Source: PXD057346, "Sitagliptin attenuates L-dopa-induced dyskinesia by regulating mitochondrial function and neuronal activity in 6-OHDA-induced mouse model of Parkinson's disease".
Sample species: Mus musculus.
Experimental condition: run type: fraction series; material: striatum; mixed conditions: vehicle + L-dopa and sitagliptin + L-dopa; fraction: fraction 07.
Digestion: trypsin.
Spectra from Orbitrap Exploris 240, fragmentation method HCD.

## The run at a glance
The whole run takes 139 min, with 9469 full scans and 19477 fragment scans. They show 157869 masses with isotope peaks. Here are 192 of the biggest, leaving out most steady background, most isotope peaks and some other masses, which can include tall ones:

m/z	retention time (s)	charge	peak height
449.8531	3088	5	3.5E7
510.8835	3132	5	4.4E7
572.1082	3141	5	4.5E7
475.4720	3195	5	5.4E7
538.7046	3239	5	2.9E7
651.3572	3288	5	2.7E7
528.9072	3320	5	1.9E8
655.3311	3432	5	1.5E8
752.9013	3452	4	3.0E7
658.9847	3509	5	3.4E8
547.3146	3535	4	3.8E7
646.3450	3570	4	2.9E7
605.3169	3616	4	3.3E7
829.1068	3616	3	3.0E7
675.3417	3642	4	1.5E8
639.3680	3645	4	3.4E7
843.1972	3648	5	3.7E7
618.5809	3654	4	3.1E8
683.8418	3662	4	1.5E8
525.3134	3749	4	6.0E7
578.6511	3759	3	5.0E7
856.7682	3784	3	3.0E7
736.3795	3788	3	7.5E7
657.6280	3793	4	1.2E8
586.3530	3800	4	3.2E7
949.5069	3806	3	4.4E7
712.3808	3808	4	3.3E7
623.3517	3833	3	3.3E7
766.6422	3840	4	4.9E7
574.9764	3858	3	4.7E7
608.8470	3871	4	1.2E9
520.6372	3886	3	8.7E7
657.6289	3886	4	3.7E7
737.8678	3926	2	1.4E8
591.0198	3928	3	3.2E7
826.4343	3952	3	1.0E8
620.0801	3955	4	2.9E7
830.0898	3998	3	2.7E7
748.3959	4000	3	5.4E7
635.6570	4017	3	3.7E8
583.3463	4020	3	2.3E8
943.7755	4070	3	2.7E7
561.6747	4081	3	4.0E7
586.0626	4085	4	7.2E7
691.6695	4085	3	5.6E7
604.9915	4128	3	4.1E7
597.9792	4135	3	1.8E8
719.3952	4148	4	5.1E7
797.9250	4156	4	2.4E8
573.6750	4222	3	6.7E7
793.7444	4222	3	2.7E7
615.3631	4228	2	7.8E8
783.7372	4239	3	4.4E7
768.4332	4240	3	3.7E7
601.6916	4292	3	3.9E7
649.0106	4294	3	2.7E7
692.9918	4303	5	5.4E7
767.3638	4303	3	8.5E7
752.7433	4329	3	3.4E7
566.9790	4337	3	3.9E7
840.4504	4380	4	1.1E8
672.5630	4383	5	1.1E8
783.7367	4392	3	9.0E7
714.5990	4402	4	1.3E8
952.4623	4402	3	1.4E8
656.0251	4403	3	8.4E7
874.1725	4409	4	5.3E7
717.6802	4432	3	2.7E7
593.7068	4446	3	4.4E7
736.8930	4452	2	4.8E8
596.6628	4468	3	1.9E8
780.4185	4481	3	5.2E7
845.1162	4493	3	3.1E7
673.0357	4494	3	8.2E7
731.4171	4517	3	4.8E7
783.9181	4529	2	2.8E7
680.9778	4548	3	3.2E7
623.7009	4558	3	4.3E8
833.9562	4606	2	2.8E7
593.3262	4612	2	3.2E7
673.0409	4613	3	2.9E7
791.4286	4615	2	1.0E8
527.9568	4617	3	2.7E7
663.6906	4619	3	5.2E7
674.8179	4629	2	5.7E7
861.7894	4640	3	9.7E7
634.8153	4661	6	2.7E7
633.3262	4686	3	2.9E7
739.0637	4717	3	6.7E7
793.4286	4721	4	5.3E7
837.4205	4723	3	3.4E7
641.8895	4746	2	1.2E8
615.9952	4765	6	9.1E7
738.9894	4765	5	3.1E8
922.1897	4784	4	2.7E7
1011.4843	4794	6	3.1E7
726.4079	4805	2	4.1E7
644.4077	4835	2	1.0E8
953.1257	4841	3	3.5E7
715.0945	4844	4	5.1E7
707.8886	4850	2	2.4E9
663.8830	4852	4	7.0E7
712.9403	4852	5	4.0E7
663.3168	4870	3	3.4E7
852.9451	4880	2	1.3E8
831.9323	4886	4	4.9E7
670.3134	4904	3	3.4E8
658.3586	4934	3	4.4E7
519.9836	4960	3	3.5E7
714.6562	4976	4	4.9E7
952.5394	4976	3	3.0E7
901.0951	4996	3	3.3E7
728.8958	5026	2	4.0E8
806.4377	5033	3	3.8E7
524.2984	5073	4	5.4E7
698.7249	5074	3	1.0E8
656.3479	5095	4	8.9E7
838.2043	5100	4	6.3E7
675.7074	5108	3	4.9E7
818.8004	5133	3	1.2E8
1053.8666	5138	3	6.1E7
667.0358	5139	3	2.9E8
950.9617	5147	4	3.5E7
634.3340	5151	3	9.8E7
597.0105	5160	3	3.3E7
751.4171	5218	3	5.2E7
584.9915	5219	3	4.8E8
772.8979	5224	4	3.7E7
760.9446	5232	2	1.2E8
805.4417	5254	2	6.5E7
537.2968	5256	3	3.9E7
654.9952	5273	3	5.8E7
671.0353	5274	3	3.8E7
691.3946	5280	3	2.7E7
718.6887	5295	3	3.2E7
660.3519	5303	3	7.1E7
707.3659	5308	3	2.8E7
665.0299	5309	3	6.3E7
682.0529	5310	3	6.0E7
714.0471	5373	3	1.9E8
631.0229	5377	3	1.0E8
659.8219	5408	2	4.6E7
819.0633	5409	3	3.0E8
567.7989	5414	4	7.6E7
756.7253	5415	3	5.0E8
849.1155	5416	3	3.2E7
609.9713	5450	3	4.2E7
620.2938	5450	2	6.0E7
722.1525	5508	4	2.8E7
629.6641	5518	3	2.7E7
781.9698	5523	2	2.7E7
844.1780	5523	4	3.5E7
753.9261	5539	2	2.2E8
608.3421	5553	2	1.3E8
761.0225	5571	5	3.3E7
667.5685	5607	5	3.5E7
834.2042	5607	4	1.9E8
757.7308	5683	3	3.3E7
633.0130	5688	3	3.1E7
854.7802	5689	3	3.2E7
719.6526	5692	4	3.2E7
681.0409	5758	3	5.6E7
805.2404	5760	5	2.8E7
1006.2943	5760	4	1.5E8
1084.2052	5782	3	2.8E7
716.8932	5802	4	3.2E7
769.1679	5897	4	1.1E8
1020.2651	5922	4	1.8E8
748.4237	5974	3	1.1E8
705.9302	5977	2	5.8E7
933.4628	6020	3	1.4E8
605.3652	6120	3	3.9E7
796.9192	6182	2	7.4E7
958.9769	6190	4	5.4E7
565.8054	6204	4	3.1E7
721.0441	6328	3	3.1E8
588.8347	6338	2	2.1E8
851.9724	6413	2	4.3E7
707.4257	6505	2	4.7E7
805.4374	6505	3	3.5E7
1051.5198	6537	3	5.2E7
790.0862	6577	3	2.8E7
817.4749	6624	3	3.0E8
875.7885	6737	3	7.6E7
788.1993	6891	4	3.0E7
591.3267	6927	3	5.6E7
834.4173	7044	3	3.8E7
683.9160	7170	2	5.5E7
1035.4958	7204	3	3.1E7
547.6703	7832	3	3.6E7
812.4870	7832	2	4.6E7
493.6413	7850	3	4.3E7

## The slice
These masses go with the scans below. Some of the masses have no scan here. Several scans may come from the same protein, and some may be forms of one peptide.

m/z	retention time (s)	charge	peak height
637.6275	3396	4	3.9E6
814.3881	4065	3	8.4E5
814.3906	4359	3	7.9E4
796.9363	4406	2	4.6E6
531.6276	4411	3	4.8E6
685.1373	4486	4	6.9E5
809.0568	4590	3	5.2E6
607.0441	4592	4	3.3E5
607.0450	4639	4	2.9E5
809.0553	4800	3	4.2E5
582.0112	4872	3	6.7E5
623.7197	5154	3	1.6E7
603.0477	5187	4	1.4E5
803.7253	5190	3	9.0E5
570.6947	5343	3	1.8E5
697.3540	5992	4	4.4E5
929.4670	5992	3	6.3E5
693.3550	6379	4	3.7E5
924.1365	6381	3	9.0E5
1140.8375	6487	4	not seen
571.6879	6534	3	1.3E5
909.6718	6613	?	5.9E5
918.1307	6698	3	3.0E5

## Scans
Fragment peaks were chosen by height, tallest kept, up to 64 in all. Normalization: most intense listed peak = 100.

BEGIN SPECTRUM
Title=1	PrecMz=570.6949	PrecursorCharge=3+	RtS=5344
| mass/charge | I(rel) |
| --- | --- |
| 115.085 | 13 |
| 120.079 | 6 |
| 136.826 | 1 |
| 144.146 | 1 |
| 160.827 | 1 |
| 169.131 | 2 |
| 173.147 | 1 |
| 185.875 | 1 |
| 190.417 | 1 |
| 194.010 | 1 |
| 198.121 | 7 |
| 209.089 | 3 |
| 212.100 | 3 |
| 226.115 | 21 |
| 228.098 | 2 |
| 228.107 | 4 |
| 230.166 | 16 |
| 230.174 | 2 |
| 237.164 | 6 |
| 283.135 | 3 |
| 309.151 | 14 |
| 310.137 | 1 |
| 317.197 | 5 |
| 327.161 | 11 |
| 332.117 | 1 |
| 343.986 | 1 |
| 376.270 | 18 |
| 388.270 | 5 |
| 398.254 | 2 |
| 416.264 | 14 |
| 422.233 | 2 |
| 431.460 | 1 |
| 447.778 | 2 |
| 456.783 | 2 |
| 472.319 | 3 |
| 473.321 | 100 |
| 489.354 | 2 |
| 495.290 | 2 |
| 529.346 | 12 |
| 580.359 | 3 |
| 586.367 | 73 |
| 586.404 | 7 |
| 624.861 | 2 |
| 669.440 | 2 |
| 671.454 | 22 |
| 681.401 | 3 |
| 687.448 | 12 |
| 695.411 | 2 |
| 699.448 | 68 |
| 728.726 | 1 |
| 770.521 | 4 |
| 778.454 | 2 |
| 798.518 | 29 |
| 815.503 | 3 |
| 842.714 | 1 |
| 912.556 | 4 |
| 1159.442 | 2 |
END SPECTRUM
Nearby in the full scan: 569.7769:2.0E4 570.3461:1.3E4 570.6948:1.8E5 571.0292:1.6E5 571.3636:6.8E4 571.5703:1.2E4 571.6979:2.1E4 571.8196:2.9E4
Peak labels: [(376.270, "y1"), (473.321, "y2"), (237.164, "y2^2"), (586.404, "y3"), (687.448, "y4"), (815.503, "y5"), (912.556, "y6"), (456.783, "y6^2"), (317.197, "b1"), (416.264, "b2"), (529.346, "b3"), (586.367, "b4"), (699.448, "b5"), (798.518, "b6"), (669.440, "y4-H2O"), (447.778, "y6-H2O^2"), (398.254, "b2-H2O"), (388.270, "a2"), (671.454, "a5"), (770.521, "a6"), (198.121, "internal PQ-CO"), (226.115, "internal PQ"), (309.151, "internal PQT-H2O"), (327.161, "internal PQT"), (230.166, "tag ion")]
Top hit: [TMT6plex]-SVLGLVPQTLPK[TMT6plex] [0.99]
Source protein: Zinc finger protein 687 (Znf687, Q9D2D7)

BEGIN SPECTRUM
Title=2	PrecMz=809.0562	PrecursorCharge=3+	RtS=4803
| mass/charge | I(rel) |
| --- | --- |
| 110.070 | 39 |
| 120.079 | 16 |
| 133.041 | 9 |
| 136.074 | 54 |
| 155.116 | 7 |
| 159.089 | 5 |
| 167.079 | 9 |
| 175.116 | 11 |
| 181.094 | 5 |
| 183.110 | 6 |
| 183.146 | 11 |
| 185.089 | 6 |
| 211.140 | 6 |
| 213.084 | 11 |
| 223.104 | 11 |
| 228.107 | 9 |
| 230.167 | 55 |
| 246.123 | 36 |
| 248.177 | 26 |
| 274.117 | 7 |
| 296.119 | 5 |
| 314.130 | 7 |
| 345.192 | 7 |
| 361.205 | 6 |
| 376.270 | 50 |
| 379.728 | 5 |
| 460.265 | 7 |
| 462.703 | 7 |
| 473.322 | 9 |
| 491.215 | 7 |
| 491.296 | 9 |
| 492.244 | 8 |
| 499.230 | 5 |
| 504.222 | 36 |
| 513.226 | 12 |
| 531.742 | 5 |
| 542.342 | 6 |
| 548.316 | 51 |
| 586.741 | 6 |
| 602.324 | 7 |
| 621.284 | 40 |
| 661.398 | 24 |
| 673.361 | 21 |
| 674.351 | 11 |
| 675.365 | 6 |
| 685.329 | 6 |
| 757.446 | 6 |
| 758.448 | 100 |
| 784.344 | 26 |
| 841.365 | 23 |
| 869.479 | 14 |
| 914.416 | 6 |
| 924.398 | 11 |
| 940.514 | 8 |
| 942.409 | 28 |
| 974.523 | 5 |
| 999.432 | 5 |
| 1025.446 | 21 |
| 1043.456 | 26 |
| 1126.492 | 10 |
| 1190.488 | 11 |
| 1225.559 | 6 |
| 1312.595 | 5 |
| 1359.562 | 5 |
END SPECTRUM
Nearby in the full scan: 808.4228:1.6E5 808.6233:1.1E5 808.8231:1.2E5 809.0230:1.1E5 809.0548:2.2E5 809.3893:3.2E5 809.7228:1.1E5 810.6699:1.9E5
Peak labels: [(376.270, "y1"), (491.296, "y2"), (548.316, "y3"), (661.398, "y4"), (758.448, "y5"), (379.728, "y5^2"), (361.205, "b1"), (492.244, "b2"), (621.284, "b3"), (784.344, "b4"), (841.365, "b5"), (942.409, "b6"), (1043.456, "b7"), (1190.488, "b8"), (869.479, "y6-NH3"), (924.398, "b6-H2O"), (1025.446, "b7-H2O"), (1126.492, "b8-CH4SO"), (1225.559, "b9-CH4SO"), (1312.595, "b10-CH4SO"), (914.416, "a6"), (183.146, "internal PL-CO"), (211.140, "internal PL"), (136.074, "immonium Y"), (230.167, "tag ion")]
Top hit: [TMT6plex]-MMEYGTTM[Oxidation]VSYQPLGDK[TMT6plex] [0.99]
Source protein: Glutamate decarboxylase 2 (Gad2, P48320)

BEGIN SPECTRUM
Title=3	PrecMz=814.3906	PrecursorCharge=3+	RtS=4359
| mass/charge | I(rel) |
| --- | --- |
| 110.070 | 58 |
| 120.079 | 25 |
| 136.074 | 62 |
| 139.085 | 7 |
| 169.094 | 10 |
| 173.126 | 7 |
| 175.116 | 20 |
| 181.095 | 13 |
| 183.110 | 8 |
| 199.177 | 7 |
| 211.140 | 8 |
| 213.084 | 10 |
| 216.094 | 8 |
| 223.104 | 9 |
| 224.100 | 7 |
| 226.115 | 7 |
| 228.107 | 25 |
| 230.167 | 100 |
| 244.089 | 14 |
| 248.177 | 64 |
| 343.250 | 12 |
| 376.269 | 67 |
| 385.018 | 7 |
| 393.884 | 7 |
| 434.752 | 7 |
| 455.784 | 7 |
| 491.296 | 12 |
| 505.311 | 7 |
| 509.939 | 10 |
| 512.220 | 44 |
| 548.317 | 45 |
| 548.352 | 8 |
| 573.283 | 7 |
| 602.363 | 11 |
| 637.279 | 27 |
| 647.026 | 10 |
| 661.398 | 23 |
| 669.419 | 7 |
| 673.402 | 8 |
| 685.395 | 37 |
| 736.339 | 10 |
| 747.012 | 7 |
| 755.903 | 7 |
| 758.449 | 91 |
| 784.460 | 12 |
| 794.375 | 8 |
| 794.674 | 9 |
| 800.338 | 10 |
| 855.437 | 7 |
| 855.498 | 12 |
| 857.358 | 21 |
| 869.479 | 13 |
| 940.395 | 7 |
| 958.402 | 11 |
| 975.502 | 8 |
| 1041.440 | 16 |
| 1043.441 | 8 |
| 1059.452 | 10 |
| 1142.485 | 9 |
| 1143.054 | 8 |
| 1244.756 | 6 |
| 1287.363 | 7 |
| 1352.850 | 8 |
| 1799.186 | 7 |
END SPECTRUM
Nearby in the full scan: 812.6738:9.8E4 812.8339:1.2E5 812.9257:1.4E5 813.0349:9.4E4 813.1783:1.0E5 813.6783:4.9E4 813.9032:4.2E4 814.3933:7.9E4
Relative to scan 2, the neutral mass is about 16.00 Da heavier. The peaks in common include that scan's y1, y2, y3, y4 and y5. Moved by the same mass: that scan's b3 to 637.279, b4 to 800.338, b5 to 857.358, b6 to 958.402, b7 to 1059.452.
Peak labels: [(376.269, "y1"), (491.296, "y2"), (548.317, "y3"), (661.398, "y4"), (758.449, "y5"), (637.279, "b3"), (800.338, "b4"), (857.358, "b5"), (958.402, "b6"), (1059.452, "b7"), (869.479, "y6-NH3"), (434.752, "y6-H2O^2"), (573.283, "b3-CH4SO"), (736.339, "b4-CH4SO"), (940.395, "b6-H2O"), (1041.440, "b7-H2O"), (1142.485, "b8-CH4SO"), (136.074, "immonium Y"), (230.167, "tag ion")]
Top hit: [TMT6plex]-MM[Oxidation]EYGTTM[Oxidation]VSYQPLGDK[TMT6plex] [0.55]; or [TMT6plex]-M[Oxidation]MEYGTTM[Oxidation]VSYQPLGDK[TMT6plex] [0.40]
Too few site-determining ions to place the modification firmly.
Source protein: Glutamate decarboxylase 2 (Gad2, P48320)

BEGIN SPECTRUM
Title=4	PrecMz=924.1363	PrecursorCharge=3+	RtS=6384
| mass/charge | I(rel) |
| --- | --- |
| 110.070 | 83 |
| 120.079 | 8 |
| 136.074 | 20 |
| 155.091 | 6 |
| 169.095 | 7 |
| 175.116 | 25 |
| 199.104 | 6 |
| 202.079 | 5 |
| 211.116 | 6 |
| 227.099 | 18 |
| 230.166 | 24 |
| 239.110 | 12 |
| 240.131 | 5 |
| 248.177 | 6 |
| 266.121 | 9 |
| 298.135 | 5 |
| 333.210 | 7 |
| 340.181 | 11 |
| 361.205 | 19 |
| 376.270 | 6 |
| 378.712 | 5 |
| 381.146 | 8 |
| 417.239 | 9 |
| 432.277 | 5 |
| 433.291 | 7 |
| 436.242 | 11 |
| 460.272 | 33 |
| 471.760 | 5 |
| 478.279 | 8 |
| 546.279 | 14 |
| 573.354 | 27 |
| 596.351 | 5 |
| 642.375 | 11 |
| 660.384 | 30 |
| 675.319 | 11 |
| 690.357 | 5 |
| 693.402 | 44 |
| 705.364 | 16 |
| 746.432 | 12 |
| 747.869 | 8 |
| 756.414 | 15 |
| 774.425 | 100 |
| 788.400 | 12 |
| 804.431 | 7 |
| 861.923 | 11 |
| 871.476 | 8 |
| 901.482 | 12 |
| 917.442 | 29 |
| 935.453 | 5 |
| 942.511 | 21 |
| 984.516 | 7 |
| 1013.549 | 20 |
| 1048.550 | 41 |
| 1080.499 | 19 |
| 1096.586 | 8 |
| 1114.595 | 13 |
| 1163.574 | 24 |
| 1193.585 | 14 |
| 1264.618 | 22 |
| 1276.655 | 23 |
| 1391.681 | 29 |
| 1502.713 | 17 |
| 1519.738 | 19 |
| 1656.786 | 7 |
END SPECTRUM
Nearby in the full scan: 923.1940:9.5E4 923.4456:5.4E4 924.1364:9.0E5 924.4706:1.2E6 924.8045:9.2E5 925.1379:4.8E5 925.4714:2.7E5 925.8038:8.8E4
Peak labels: [(175.116, "y1"), (417.239, "y3"), (546.279, "y4"), (675.319, "y5"), (788.400, "y6"), (901.482, "y7"), (1048.550, "y8"), (1163.574, "y9"), (1276.655, "y10"), (1391.681, "y11"), (1519.738, "y12"), (1656.786, "y13"), (361.205, "b1"), (460.272, "b2"), (573.354, "b3"), (660.384, "b4"), (774.425, "b5"), (871.476, "b6"), (942.511, "b7"), (1013.549, "b8"), (1114.595, "b9"), (690.357, "b11^2"), (747.869, "b12^2"), (861.923, "b14^2"), (935.453, "b15^2"), (1502.713, "y12-NH3"), (642.375, "b4-H2O"), (756.414, "b5-H2O"), (1096.586, "b9-H2O"), (333.210, "a1"), (432.277, "a2"), (746.432, "a5"), (169.095, "internal PA"), (202.079, "internal SN"), (211.116, "internal TH-CO"), (239.110, "internal TH"), (240.131, "internal PAA"), (266.121, "internal HQ"), (381.146, "internal HQD"), (110.070, "immonium H"), (120.079, "immonium F"), (230.166, "tag ion")]
Top hit: [TMT6plex]-MVISNPAATHQDIDFLIEEIER [0.99]
Source protein: Glutamate decarboxylase 2 (Gad2, P48320)

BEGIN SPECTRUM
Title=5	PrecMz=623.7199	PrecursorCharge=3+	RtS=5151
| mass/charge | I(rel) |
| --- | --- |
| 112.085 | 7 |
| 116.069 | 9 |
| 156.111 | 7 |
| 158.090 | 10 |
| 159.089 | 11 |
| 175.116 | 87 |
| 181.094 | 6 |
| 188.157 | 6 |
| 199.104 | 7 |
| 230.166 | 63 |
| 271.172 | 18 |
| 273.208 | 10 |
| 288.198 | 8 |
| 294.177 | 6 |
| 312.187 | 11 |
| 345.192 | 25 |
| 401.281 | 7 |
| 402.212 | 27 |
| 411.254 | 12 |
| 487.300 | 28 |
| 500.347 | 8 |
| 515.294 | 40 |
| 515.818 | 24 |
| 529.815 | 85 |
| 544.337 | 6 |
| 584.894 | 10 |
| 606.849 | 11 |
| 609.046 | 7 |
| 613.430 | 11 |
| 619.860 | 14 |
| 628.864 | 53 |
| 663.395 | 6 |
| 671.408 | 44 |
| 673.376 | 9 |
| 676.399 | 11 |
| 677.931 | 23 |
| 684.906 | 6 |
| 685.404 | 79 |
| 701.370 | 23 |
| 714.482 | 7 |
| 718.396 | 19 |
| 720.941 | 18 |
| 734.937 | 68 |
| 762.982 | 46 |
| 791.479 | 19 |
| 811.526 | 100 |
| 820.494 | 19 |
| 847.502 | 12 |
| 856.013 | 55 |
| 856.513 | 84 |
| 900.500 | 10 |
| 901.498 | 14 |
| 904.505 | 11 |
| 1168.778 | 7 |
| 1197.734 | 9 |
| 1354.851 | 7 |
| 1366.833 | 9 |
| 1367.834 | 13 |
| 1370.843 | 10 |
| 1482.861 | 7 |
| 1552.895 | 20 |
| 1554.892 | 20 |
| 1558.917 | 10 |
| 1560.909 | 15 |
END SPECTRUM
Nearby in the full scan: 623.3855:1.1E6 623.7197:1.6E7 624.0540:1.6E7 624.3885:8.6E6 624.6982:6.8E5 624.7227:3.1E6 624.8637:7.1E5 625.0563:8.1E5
Peak labels: [(175.116, "y1"), (288.198, "y2"), (401.281, "y3"), (500.347, "y4"), (613.430, "y5"), (714.482, "y6"), (811.526, "y7"), (1168.778, "y8"), (584.894, "y8^2"), (1354.851, "y9"), (677.931, "y9^2"), (762.982, "y11^2"), (345.192, "b1"), (402.212, "b2"), (515.294, "b3"), (701.370, "b4"), (529.815, "b5^2"), (628.864, "b7^2"), (685.404, "b8^2"), (734.937, "b9^2"), (791.479, "b10^2"), (158.090, "y1-NH3"), (271.172, "y2-NH3"), (619.860, "b7-H2O^2"), (676.399, "b8-H2O^2"), (487.300, "a3"), (673.376, "a4"), (181.094, "internal PT-H2O"), (199.104, "internal PT"), (294.177, "internal PTL-H2O"), (312.187, "internal PTL"), (411.254, "internal PTLV"), (544.337, "internal WK[TMT6plex]"), (112.085, "immonium R-NH3"), (159.089, "immonium W"), (230.166, "tag ion")]
Top hit: [TMT6plex]-DGIWK[TMT6plex]PTLVILR [0.99]
Source protein: Actin-related protein 2/3 complex subunit 1A (Arpc1a, Q9R0Q6)

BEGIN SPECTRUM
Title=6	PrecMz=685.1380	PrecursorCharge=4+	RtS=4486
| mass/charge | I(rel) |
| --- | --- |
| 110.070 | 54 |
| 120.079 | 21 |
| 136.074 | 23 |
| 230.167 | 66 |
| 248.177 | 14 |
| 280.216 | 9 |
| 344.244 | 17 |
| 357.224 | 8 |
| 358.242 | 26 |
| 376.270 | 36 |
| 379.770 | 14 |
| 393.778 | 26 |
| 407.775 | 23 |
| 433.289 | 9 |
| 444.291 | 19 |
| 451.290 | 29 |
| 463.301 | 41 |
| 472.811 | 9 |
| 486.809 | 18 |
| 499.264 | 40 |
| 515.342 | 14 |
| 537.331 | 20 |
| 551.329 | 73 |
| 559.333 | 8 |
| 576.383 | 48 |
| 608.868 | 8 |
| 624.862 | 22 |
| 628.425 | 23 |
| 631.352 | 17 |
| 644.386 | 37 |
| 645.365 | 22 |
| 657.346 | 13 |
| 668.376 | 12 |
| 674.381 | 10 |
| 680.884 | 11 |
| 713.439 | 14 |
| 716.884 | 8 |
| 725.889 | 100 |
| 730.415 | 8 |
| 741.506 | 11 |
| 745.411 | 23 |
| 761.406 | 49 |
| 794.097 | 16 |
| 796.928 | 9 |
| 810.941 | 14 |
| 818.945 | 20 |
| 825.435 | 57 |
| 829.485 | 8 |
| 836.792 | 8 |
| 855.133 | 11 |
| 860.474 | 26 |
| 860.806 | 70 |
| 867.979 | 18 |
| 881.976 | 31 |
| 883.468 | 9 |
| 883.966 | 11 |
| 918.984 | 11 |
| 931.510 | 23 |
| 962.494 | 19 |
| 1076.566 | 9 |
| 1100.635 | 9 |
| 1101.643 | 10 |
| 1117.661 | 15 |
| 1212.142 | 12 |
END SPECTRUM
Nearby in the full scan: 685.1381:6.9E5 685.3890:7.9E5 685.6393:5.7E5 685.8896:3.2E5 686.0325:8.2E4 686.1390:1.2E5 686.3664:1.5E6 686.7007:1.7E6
Peak labels: [(376.270, "y1"), (379.770, "y4^2"), (444.291, "y5^2"), (1117.661, "y7"), (559.333, "y7^2"), (608.868, "y8^2"), (644.386, "y9^2"), (745.411, "y11^2"), (818.945, "y12^2"), (883.468, "y13^2"), (918.984, "y14^2"), (962.494, "y15^2"), (358.242, "b2^2"), (407.775, "b3^2"), (451.290, "b4^2"), (486.809, "b5^2"), (1101.643, "b6"), (551.329, "b6^2"), (624.862, "b7^2"), (668.376, "b8^2"), (725.889, "b9^2"), (761.406, "b10^2"), (810.941, "b11^2"), (515.342, "y2-NH3"), (628.425, "y3-NH3"), (741.506, "y4-NH3"), (1100.635, "y7-NH3"), (716.884, "b9-H2O^2"), (680.884, "precursor-NH3^4"), (120.079, "immonium F"), (230.167, "tag ion"), (883.966, "y13^2 iso1")]
Top hit: [TMT6plex]-K[TMT6plex]QVSAEFSDAVTEEILRK[TMT6plex] [0.99]
Source protein: Prolyl 3-hydroxylase OGFOD1 (Ogfod1, Q3U0K8)

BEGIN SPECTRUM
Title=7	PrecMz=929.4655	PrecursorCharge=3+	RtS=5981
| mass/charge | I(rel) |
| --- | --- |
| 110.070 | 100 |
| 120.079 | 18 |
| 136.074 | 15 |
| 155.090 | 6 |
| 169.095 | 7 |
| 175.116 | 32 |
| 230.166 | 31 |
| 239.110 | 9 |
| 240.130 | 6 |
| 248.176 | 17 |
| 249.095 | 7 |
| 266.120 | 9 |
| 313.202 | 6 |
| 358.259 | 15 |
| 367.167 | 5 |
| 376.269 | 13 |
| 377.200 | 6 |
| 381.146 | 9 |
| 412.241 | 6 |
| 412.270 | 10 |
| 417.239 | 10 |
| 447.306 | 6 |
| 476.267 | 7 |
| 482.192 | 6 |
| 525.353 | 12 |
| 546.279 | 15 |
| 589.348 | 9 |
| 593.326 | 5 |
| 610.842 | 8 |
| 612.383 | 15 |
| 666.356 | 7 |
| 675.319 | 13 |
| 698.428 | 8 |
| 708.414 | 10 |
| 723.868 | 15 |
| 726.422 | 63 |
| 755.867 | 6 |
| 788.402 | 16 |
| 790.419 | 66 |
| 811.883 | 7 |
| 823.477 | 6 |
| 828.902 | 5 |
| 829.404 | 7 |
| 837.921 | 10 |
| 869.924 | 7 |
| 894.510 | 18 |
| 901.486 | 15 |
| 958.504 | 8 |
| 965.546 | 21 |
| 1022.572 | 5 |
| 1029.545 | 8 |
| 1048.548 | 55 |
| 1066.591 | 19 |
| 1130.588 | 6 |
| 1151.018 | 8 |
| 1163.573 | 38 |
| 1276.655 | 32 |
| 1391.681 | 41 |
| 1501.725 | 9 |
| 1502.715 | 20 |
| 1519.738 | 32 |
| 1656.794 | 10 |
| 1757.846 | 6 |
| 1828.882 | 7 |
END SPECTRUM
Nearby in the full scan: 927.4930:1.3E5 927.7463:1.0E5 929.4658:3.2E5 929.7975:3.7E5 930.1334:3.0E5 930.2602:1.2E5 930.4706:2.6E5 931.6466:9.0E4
Against scan 4, this peptide measures about 15.99 Da heavier. Recurring here: that scan's y6, y7, y8, y9, y10, y11, y12 and y13. Shifted by that mass: scan 4's b1 to 377.200, b2 to 476.267, b3 to 589.348, b5 to 790.419, b7 to 958.504.
Peak labels: [(175.116, "y1"), (417.239, "y3"), (546.279, "y4"), (675.319, "y5"), (788.402, "y6"), (901.486, "y7"), (1048.548, "y8"), (1163.573, "y9"), (1276.655, "y10"), (1391.681, "y11"), (1519.738, "y12"), (1656.794, "y13"), (828.902, "y13^2"), (1757.846, "y14"), (1828.882, "y15"), (377.200, "b1"), (476.267, "b2"), (589.348, "b3"), (790.419, "b5"), (958.504, "b7"), (1029.545, "b8"), (1130.588, "b9"), (755.867, "b12^2"), (869.924, "b14^2"), (1501.725, "y12-H2O"), (1502.715, "y12-NH3"), (412.270, "b2-CH4SO"), (525.353, "b3-CH4SO"), (612.383, "b4-CH4SO"), (726.422, "b5-CH4SO"), (823.477, "b6-CH4SO"), (894.510, "b7-CH4SO"), (965.546, "b8-CH4SO"), (1066.591, "b9-CH4SO"), (169.095, "internal PA"), (239.110, "internal TH"), (240.130, "internal PAA"), (266.120, "internal HQ"), (367.167, "internal THQ"), (381.146, "internal HQD"), (482.192, "internal THQD"), (110.070, "immonium H"), (120.079, "immonium F"), (230.166, "tag ion"), (829.404, "y13^2 iso1")]
Top hit: [TMT6plex]-M[Oxidation]VISNPAATHQDIDFLIEEIER [0.99]
Source protein: Glutamate decarboxylase 2 (Gad2, P48320)

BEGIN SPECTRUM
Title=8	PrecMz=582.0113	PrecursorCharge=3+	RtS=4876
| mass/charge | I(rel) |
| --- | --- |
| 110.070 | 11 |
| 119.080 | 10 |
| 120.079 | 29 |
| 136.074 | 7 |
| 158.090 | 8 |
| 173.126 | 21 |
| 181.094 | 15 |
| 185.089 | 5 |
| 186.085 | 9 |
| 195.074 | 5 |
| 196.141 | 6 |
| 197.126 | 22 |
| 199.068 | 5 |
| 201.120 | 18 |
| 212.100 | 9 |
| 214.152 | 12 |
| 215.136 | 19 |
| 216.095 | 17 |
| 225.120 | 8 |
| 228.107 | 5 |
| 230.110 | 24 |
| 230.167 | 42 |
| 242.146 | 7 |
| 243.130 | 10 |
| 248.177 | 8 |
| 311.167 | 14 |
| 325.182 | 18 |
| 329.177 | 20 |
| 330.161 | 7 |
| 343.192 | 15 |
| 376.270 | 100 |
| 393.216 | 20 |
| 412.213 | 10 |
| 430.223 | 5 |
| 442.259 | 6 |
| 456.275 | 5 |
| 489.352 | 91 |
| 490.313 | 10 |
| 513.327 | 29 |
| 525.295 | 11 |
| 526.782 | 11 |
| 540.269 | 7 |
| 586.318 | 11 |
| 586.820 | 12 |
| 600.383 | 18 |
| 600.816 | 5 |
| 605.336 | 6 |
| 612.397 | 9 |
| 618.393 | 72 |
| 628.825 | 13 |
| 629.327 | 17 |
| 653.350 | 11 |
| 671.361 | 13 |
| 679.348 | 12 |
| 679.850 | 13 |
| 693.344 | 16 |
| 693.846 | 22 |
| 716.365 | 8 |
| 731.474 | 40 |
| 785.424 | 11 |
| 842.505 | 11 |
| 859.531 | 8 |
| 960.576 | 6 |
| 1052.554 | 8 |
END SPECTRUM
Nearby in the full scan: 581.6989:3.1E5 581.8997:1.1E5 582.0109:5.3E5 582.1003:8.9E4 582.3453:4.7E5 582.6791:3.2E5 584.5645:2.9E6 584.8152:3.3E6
Peak labels: [(376.270, "y1"), (489.352, "y2"), (618.393, "y3"), (731.474, "y4"), (859.531, "y5"), (960.576, "y6"), (201.120, "b2"), (329.177, "b3"), (442.259, "b4"), (671.361, "b6"), (600.383, "y3-H2O"), (842.505, "y5-NH3"), (311.167, "b3-H2O"), (525.295, "b5-H2O"), (653.350, "b6-H2O"), (173.126, "a2"), (197.126, "internal LT-H2O"), (212.100, "internal TQ-H2O"), (214.152, "internal QL-CO"), (215.136, "internal LT"), (216.095, "internal SQ"), (225.120, "internal LE-H2O"), (230.110, "internal TQ"), (242.146, "internal QL"), (243.130, "internal LE"), (325.182, "internal QLT-H2O"), (343.192, "internal QLT"), (430.223, "internal SQLT"), (456.275, "internal LTQL"), (230.167, "tag ion")]
Top hit: ISQLTQLTQLELK[TMT6plex] [0.99]
Source protein: Volume-regulated anion channel subunit LRRC8D (Lrrc8d, Q8BGR2)

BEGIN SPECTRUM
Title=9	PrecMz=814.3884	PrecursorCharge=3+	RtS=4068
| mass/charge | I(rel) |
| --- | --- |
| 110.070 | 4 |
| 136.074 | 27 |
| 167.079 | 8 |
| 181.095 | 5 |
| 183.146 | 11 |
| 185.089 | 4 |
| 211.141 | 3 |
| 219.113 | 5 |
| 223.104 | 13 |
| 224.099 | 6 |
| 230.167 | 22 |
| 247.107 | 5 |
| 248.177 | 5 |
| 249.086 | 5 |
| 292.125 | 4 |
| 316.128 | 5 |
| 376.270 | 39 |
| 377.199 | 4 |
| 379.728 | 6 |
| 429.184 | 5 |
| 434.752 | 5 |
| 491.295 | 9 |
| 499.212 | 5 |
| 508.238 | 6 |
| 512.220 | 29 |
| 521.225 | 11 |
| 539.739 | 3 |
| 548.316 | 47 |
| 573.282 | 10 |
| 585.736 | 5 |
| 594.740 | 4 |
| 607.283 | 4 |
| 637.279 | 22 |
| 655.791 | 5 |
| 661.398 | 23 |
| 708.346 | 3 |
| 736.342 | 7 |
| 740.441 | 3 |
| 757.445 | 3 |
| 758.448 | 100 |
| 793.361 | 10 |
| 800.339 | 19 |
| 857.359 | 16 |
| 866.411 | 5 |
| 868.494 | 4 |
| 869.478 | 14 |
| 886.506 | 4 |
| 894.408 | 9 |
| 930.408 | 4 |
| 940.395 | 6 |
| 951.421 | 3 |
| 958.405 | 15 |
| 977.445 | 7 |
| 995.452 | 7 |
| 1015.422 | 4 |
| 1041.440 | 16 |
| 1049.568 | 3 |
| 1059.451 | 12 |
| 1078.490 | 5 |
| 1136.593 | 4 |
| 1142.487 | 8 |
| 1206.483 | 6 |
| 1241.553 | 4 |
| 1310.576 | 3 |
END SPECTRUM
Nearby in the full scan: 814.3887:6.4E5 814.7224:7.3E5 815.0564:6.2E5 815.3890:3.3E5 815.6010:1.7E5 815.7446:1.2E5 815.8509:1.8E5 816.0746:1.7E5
Relative to scan 2, this peptide measures about 16.00 Da heavier. The peaks in common include that scan's y1, y2, y3, y4, y5 and y5^2. Moved by the same mass: scan 2's b1 to 377.199, b2 to 508.238, b3 to 637.279, b4 to 800.339, b5 to 857.359.
Peak labels: [(376.270, "y1"), (491.295, "y2"), (548.316, "y3"), (661.398, "y4"), (758.448, "y5"), (379.728, "y5^2"), (886.506, "y6"), (1049.568, "y7"), (1136.593, "y8"), (377.199, "b1"), (508.238, "b2"), (637.279, "b3"), (800.339, "b4"), (857.359, "b5"), (958.405, "b6"), (1059.451, "b7"), (1206.483, "b8"), (740.441, "y5-H2O"), (868.494, "y6-H2O"), (869.478, "y6-NH3"), (434.752, "y6-H2O^2"), (573.282, "b3-CH4SO"), (736.342, "b4-CH4SO"), (793.361, "b5-CH4SO"), (894.408, "b6-CH4SO"), (940.395, "b6-H2O"), (995.452, "b7-CH4SO"), (1041.440, "b7-H2O"), (1142.487, "b8-CH4SO"), (1241.553, "b9-CH4SO"), (930.408, "a6"), (183.146, "internal PL-CO"), (211.141, "internal PL"), (219.113, "internal M[Oxidation]V-CO"), (247.107, "internal M[Oxidation]V"), (249.086, "internal TM[Oxidation]"), (292.125, "internal YQ"), (136.074, "immonium Y"), (230.167, "tag ion")]
Top hit: [TMT6plex]-M[Oxidation]MEYGTTM[Oxidation]VSYQPLGDK[TMT6plex] [0.85]; or [TMT6plex]-MM[Oxidation]EYGTTM[Oxidation]VSYQPLGDK[TMT6plex] [0.10]
Too few site-determining ions to place the modification firmly.
Source protein: Glutamate decarboxylase 2 (Gad2, P48320)

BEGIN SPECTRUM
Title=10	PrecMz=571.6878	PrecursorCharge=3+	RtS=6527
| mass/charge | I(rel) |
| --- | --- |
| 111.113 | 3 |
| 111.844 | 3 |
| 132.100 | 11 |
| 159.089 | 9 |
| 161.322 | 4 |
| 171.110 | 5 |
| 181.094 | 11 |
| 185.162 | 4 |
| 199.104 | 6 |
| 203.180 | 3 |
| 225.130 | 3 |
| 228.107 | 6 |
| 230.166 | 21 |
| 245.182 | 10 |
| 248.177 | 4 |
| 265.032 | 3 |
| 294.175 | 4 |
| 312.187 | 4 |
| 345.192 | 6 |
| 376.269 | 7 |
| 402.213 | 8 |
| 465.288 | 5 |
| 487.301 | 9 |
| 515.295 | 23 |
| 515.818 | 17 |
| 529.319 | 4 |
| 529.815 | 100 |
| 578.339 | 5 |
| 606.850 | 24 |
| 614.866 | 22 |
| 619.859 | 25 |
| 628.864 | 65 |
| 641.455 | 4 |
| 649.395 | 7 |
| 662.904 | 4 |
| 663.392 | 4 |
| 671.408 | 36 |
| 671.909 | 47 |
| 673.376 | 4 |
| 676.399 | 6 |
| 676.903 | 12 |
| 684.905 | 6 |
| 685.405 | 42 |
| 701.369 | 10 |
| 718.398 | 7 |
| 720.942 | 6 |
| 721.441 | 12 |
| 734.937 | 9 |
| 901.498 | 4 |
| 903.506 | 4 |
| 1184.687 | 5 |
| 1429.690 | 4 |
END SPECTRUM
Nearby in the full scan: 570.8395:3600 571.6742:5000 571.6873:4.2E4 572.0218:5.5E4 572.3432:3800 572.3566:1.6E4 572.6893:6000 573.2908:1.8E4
Relative to scan 5, the neutral mass is about 156.10 Da lighter. Shared peaks include that scan's b1, b2, b3, b4, b5^2, b7^2, b8^2 and b9^2. Shifted by that mass: that scan's y2 to 132.100 (y1 here), y3 to 245.182 (y2 here).
Peak labels: [(132.100, "y1"), (245.182, "y2"), (345.192, "b1"), (402.213, "b2"), (515.295, "b3"), (701.369, "b4"), (529.815, "b5^2"), (578.339, "b6^2"), (628.864, "b7^2"), (685.405, "b8^2"), (734.937, "b9^2"), (619.859, "b7-H2O^2"), (676.399, "b8-H2O^2"), (487.301, "a3"), (673.376, "a4"), (171.110, "internal GI"), (181.094, "internal PT-H2O"), (199.104, "internal PT"), (294.175, "internal PTL-H2O"), (312.187, "internal PTL"), (159.089, "immonium W"), (230.166, "tag ion")]
Top hit: [TMT6plex]-DGIWK[TMT6plex]PTLVIL [0.99]
Source protein: Actin-related protein 2/3 complex subunit 1A (Arpc1a, Q9R0Q6)

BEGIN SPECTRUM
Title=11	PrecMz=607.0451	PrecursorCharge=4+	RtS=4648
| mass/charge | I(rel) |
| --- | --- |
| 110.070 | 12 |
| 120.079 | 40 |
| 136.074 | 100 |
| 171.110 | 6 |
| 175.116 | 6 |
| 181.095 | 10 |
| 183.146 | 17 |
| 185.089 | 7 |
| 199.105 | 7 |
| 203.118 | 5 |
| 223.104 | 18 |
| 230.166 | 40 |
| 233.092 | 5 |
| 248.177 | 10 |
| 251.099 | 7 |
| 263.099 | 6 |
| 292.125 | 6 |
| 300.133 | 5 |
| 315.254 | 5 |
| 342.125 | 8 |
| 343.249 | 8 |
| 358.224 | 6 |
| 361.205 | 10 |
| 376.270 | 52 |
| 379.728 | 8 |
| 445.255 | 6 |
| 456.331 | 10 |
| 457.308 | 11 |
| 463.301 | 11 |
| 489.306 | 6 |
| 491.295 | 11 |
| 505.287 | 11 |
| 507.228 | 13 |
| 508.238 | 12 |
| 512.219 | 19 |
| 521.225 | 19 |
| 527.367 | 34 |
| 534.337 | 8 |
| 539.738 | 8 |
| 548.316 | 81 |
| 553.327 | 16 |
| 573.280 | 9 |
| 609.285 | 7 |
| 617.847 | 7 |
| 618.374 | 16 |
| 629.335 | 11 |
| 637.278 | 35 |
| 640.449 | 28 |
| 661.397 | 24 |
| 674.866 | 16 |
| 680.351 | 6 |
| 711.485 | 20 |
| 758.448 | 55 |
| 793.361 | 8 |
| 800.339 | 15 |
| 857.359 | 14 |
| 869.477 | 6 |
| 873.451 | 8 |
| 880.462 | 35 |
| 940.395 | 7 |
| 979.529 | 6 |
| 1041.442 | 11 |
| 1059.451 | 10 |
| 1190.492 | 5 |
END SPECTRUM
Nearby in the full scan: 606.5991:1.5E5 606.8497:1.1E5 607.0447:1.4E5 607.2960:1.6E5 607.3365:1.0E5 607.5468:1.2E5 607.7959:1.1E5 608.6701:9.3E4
Same neutral mass as scan 2, at another charge, but 3 min earlier. A modification may sit on another residue here, which would move the fragments between the two sites. Shared peaks include scan 2's b1, b8, y1, y2, y3, y4, y5 and y5^2.
Peak labels: [(376.270, "y1"), (491.295, "y2"), (548.316, "y3"), (661.397, "y4"), (758.448, "y5"), (379.728, "y5^2"), (361.205, "b1"), (508.238, "b2"), (637.278, "b3"), (800.339, "b4"), (857.359, "b5"), (1059.451, "b7"), (1190.492, "b8"), (869.477, "y6-NH3"), (573.280, "b3-CH4SO"), (793.361, "b5-CH4SO"), (940.395, "b6-H2O"), (1041.442, "b7-H2O"), (609.285, "a3"), (171.110, "internal LG"), (223.104, "internal SY-CO"), (233.092, "internal TM"), (251.099, "internal SY"), (292.125, "internal YQ"), (136.074, "immonium Y"), (230.166, "tag ion")]
Top hit: [TMT6plex]-MM[Oxidation]EYGTTMVSYQPLGDK[TMT6plex] [0.95]
Source protein: Glutamate decarboxylase 2 (Gad2, P48320)

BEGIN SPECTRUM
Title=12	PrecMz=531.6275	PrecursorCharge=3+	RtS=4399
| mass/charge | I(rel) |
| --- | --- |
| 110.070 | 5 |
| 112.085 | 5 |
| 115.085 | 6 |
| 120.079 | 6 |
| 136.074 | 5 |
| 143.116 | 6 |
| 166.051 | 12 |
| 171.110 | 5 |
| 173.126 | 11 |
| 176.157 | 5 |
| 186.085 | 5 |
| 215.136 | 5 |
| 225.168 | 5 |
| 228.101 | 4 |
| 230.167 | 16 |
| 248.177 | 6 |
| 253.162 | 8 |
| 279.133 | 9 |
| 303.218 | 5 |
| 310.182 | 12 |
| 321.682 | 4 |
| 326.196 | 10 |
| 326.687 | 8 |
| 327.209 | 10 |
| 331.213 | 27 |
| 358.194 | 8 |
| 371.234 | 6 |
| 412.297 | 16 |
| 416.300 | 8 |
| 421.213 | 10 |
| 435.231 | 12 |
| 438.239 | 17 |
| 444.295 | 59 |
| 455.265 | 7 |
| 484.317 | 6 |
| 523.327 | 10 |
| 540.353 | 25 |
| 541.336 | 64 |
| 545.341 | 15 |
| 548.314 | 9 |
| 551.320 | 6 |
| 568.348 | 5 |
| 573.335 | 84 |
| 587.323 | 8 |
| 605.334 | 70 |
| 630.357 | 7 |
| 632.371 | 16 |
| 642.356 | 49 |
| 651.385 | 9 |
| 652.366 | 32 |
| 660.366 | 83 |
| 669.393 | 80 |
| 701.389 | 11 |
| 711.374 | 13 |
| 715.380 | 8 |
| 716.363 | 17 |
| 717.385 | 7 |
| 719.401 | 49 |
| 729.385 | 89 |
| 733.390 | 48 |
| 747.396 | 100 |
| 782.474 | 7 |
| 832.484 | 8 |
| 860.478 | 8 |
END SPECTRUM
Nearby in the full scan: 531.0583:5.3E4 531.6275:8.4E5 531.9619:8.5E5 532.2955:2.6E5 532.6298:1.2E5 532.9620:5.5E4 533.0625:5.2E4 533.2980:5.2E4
Peak labels: [(166.051, "y1"), (279.133, "y2"), (435.231, "y3"), (548.314, "y4"), (605.334, "y5"), (733.390, "y6"), (331.213, "b1"), (444.295, "b2"), (573.335, "b3"), (660.366, "b4"), (747.396, "b5"), (860.478, "b6"), (215.136, "y2-CH4SO"), (371.234, "y3-CH4SO"), (484.317, "y4-CH4SO"), (541.336, "y5-CH4SO"), (669.393, "y6-CH4SO"), (716.363, "y6-NH3"), (782.474, "y7-CH4SO"), (642.356, "b4-H2O"), (729.385, "b5-H2O"), (303.218, "a1"), (416.300, "a2"), (545.341, "a3"), (632.371, "a4"), (719.401, "a5"), (832.484, "a6"), (143.116, "internal GL-CO"), (171.110, "internal GL"), (186.085, "internal QG"), (327.209, "internal GLR"), (455.265, "internal QGLR"), (112.085, "immonium R-NH3"), (230.167, "tag ion")]
Top hit: [TMT6plex]-TLESSIQGLRIM[Oxidation] [0.99]
Source protein: Actin-related protein 2/3 complex subunit 1A (Arpc1a, Q9R0Q6)

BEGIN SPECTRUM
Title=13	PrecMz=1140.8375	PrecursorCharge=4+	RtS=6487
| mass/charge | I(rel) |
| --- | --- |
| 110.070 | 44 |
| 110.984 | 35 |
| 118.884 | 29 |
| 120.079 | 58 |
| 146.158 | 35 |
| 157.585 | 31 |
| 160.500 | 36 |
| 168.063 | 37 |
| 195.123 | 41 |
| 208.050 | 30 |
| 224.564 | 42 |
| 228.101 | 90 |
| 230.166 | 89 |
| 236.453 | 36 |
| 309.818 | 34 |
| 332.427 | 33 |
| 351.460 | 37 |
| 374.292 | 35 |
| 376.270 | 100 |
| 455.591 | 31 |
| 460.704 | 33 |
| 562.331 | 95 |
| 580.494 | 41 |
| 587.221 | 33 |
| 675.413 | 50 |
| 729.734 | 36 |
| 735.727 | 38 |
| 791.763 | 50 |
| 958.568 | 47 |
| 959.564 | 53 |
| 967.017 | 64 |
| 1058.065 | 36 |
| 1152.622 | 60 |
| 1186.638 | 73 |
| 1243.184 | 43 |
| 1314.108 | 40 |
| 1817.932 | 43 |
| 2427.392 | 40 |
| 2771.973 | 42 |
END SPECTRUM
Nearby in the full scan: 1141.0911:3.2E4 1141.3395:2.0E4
Peak labels: no ion series assigned
Top hit: no reliable match

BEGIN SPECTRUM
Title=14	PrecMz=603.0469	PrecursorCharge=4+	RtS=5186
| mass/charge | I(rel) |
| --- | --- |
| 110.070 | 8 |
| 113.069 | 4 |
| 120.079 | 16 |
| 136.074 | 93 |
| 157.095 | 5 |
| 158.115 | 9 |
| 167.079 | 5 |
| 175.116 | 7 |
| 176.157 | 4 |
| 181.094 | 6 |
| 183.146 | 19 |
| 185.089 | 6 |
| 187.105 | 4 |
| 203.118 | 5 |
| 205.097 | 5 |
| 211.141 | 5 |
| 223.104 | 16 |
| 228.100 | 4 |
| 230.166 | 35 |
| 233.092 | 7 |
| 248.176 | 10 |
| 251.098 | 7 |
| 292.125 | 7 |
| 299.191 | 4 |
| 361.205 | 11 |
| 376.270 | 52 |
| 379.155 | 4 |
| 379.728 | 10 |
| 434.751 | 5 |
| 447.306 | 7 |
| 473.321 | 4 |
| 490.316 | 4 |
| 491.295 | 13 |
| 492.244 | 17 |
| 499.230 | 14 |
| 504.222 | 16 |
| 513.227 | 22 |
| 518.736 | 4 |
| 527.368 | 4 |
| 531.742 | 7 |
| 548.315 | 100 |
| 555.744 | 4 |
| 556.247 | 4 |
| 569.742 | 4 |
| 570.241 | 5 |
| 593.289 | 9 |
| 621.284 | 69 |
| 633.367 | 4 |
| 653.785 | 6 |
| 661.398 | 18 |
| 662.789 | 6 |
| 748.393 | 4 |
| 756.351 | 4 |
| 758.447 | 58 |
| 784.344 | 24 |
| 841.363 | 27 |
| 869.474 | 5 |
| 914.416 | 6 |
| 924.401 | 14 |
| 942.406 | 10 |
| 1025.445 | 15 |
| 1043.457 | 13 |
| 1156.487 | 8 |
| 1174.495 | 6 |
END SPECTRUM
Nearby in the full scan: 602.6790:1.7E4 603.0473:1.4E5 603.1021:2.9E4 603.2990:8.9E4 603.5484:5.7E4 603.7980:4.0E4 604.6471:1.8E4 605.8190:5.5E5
Relative to scan 2, the neutral mass is about 15.99 Da lighter. The peaks in common include that scan's b6, b7, y1, y2, y3, y4, y5 and y5^2. Moved by the same mass: scan 2's b8 to 1174.495.
Peak labels: [(376.270, "y1"), (491.295, "y2"), (548.315, "y3"), (661.398, "y4"), (758.447, "y5"), (379.728, "y5^2"), (361.205, "b1"), (492.244, "b2"), (621.284, "b3"), (784.344, "b4"), (841.363, "b5"), (942.406, "b6"), (1043.457, "b7"), (1174.495, "b8"), (869.474, "y6-NH3"), (434.751, "y6-H2O^2"), (924.401, "b6-H2O"), (1025.445, "b7-H2O"), (1156.487, "b8-H2O"), (593.289, "a3"), (756.351, "a4"), (914.416, "a6"), (183.146, "internal PL-CO"), (187.105, "internal VS"), (205.097, "internal TM-CO"), (211.141, "internal PL"), (223.104, "internal SY-CO"), (233.092, "internal TM"), (251.098, "internal SY"), (292.125, "internal YQ"), (379.155, "internal SYQ"), (136.074, "immonium Y"), (230.166, "tag ion")]
Top hit: [TMT6plex]-MMEYGTTMVSYQPLGDK[TMT6plex] [0.99]
Source protein: Glutamate decarboxylase 2 (Gad2, P48320)

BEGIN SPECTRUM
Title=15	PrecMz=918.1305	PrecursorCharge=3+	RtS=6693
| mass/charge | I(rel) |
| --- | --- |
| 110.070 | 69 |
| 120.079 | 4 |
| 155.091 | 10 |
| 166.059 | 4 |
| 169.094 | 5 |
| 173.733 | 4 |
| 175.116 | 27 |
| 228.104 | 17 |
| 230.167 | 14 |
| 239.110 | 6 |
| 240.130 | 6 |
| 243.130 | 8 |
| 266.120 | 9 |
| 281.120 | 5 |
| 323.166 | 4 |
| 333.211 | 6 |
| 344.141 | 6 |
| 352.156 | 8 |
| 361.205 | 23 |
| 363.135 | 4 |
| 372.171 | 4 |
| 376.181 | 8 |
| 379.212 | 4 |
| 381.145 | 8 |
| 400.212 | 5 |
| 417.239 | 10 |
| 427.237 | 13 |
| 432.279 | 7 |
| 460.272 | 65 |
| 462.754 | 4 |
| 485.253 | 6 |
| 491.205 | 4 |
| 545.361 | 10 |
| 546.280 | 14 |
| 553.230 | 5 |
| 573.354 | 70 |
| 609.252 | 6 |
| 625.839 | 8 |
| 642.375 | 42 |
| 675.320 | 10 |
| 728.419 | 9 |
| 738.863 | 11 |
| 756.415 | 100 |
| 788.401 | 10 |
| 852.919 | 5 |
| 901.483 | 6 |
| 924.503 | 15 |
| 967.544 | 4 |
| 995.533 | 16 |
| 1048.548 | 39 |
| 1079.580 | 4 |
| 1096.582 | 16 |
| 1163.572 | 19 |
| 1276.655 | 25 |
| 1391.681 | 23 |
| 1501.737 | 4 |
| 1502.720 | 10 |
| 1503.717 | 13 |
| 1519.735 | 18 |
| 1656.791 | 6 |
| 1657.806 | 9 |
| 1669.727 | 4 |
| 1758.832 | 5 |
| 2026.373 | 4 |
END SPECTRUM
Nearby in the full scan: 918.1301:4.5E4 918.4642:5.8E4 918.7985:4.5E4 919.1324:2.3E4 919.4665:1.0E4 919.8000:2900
Compared with scan 4, this peptide measures about 18.02 Da lighter. The peaks in common include that scan's y6, y7, y8, y9, y10, y11, y12 and y13. Shifted by that mass: scan 4's b4 to 642.375, b5 to 756.415, b7 to 924.503, b8 to 995.533, b9 to 1096.582.
Peak labels: [(175.116, "y1"), (417.239, "y3"), (546.280, "y4"), (675.320, "y5"), (788.401, "y6"), (901.483, "y7"), (1048.548, "y8"), (1163.572, "y9"), (1276.655, "y10"), (1391.681, "y11"), (1519.735, "y12"), (1656.791, "y13"), (361.205, "b1"), (460.272, "b2"), (573.354, "b3"), (642.375, "b4"), (756.415, "b5"), (924.503, "b7"), (995.533, "b8"), (1096.582, "b9"), (738.863, "b12^2"), (852.919, "b14^2"), (400.212, "y3-NH3"), (1501.737, "y12-H2O"), (1502.720, "y12-NH3"), (333.211, "a1"), (432.279, "a2"), (545.361, "a3"), (728.419, "a5"), (967.544, "a8"), (169.094, "internal PA"), (239.110, "internal TH"), (240.130, "internal PAA"), (243.130, "internal IE"), (266.120, "internal HQ"), (281.120, "internal S[Dehydrated]NP"), (344.141, "internal DID"), (352.156, "internal S[Dehydrated]NPA"), (372.171, "internal IEE"), (376.181, "internal IDF"), (381.145, "internal HQD"), (485.253, "internal LIEE"), (491.205, "internal DIDF"), (110.070, "immonium H"), (120.079, "immonium F"), (230.167, "tag ion"), (1503.717, "y12-NH3 iso1"), (1657.806, "y13 iso1")]
Top hit: [TMT6plex]-MVIS[Dehydrated]NPAATHQDIDFLIEEIER [0.90]
Source protein: Glutamate decarboxylase 2 (Gad2, P48320)

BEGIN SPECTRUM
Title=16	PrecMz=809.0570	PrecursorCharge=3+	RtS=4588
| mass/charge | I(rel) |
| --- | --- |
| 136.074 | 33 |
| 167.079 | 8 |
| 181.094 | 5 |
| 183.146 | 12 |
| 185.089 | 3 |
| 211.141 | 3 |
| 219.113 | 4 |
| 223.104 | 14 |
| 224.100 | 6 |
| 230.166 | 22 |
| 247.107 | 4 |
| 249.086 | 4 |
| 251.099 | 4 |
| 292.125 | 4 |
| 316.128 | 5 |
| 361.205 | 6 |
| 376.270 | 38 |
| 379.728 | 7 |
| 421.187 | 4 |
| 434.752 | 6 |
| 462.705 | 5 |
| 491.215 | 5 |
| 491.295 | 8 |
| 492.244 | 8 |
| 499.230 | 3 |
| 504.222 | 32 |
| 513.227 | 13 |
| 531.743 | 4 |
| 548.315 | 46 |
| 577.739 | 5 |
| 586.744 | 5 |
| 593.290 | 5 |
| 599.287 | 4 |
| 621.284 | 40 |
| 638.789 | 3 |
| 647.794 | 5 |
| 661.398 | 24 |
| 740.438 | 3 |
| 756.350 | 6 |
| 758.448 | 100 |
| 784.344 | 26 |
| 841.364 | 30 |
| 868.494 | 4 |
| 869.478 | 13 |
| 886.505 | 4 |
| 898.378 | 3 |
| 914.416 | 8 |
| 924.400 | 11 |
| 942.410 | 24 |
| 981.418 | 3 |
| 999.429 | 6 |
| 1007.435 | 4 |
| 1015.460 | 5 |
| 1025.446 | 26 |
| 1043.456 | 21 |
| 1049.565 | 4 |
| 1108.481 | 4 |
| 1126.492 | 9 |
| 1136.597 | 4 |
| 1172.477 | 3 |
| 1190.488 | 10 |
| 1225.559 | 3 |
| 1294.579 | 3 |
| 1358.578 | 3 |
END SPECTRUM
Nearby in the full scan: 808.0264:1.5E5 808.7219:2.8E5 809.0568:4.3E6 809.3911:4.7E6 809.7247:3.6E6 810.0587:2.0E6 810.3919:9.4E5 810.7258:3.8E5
Same neutral mass as scan 11, in a different charge state. A modification may sit on another residue here, which would move the fragments between the two sites. The peaks in common include that scan's b1, b8, y1, y2, y3, y4, y5 and y5^2.
Peak labels: [(376.270, "y1"), (491.295, "y2"), (548.315, "y3"), (661.398, "y4"), (758.448, "y5"), (379.728, "y5^2"), (886.505, "y6"), (1049.565, "y7"), (1136.597, "y8"), (361.205, "b1"), (492.244, "b2"), (621.284, "b3"), (784.344, "b4"), (841.364, "b5"), (942.410, "b6"), (1043.456, "b7"), (1190.488, "b8"), (740.438, "y5-H2O"), (868.494, "y6-H2O"), (869.478, "y6-NH3"), (434.752, "y6-H2O^2"), (924.400, "b6-H2O"), (1025.446, "b7-H2O"), (1126.492, "b8-CH4SO"), (1172.477, "b8-H2O"), (1225.559, "b9-CH4SO"), (1358.578, "b10-H2O"), (593.290, "a3"), (756.350, "a4"), (914.416, "a6"), (1015.460, "a7"), (183.146, "internal PL-CO"), (211.141, "internal PL"), (219.113, "internal M[Oxidation]V-CO"), (223.104, "internal SY-CO"), (247.107, "internal M[Oxidation]V"), (249.086, "internal TM[Oxidation]"), (251.099, "internal SY"), (292.125, "internal YQ"), (136.074, "immonium Y"), (230.166, "tag ion")]
Top hit: [TMT6plex]-MMEYGTTM[Oxidation]VSYQPLGDK[TMT6plex] [0.99]
Source protein: Glutamate decarboxylase 2 (Gad2, P48320)

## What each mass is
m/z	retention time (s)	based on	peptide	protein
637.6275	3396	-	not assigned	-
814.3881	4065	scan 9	[TMT6plex]-M[Oxidation]MEYGTTM[Oxidation]VSYQPLGDK[TMT6plex] (site uncertain)	Gad2
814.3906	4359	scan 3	[TMT6plex]-MM[Oxidation]EYGTTM[Oxidation]VSYQPLGDK[TMT6plex] (site uncertain)	Gad2
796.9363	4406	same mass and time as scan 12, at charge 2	[TMT6plex]-TLESSIQGLRIM[Oxidation]	Arpc1a
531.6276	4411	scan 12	[TMT6plex]-TLESSIQGLRIM[Oxidation]	Arpc1a
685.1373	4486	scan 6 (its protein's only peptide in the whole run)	[TMT6plex]-K[TMT6plex]QVSAEFSDAVTEEILRK[TMT6plex]	Ogfod1 (rests on one peptide)
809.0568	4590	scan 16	[TMT6plex]-MMEYGTTM[Oxidation]VSYQPLGDK[TMT6plex]	Gad2
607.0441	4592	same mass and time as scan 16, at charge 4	[TMT6plex]-MMEYGTTM[Oxidation]VSYQPLGDK[TMT6plex]	Gad2
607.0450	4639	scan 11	[TMT6plex]-MM[Oxidation]EYGTTMVSYQPLGDK[TMT6plex]	Gad2
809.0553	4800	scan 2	[TMT6plex]-MMEYGTTM[Oxidation]VSYQPLGDK[TMT6plex]	Gad2
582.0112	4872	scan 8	ISQLTQLTQLELK[TMT6plex]	Lrrc8d
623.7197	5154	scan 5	[TMT6plex]-DGIWK[TMT6plex]PTLVILR	Arpc1a
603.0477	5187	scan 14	[TMT6plex]-MMEYGTTMVSYQPLGDK[TMT6plex]	Gad2
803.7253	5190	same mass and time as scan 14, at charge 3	[TMT6plex]-MMEYGTTMVSYQPLGDK[TMT6plex]	Gad2
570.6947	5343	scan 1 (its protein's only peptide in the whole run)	[TMT6plex]-SVLGLVPQTLPK[TMT6plex]	Znf687 (rests on one peptide)
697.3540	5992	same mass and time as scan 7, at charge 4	[TMT6plex]-M[Oxidation]VISNPAATHQDIDFLIEEIER	Gad2
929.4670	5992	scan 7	[TMT6plex]-M[Oxidation]VISNPAATHQDIDFLIEEIER	Gad2
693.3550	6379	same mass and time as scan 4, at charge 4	[TMT6plex]-MVISNPAATHQDIDFLIEEIER	Gad2
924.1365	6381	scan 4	[TMT6plex]-MVISNPAATHQDIDFLIEEIER	Gad2
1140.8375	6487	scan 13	not assigned	-
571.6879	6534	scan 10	[TMT6plex]-DGIWK[TMT6plex]PTLVIL	Arpc1a
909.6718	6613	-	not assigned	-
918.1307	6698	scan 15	[TMT6plex]-MVIS[Dehydrated]NPAATHQDIDFLIEEIER	Gad2

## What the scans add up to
- Scans 2, 3, 4, 7, 9, 11, 14, 15 and 16: 2 peptides of Glutamate decarboxylase 2 (Gad2, P48320). These scans cover residues 537-553 and 559-580 of its 585 residues.
- Scans 5, 10 and 12: 3 peptides of Actin-related protein 2/3 complex subunit 1A (Arpc1a, Q9R0Q6). These scans cover residues 83-94 and 359-370 of its 370 residues.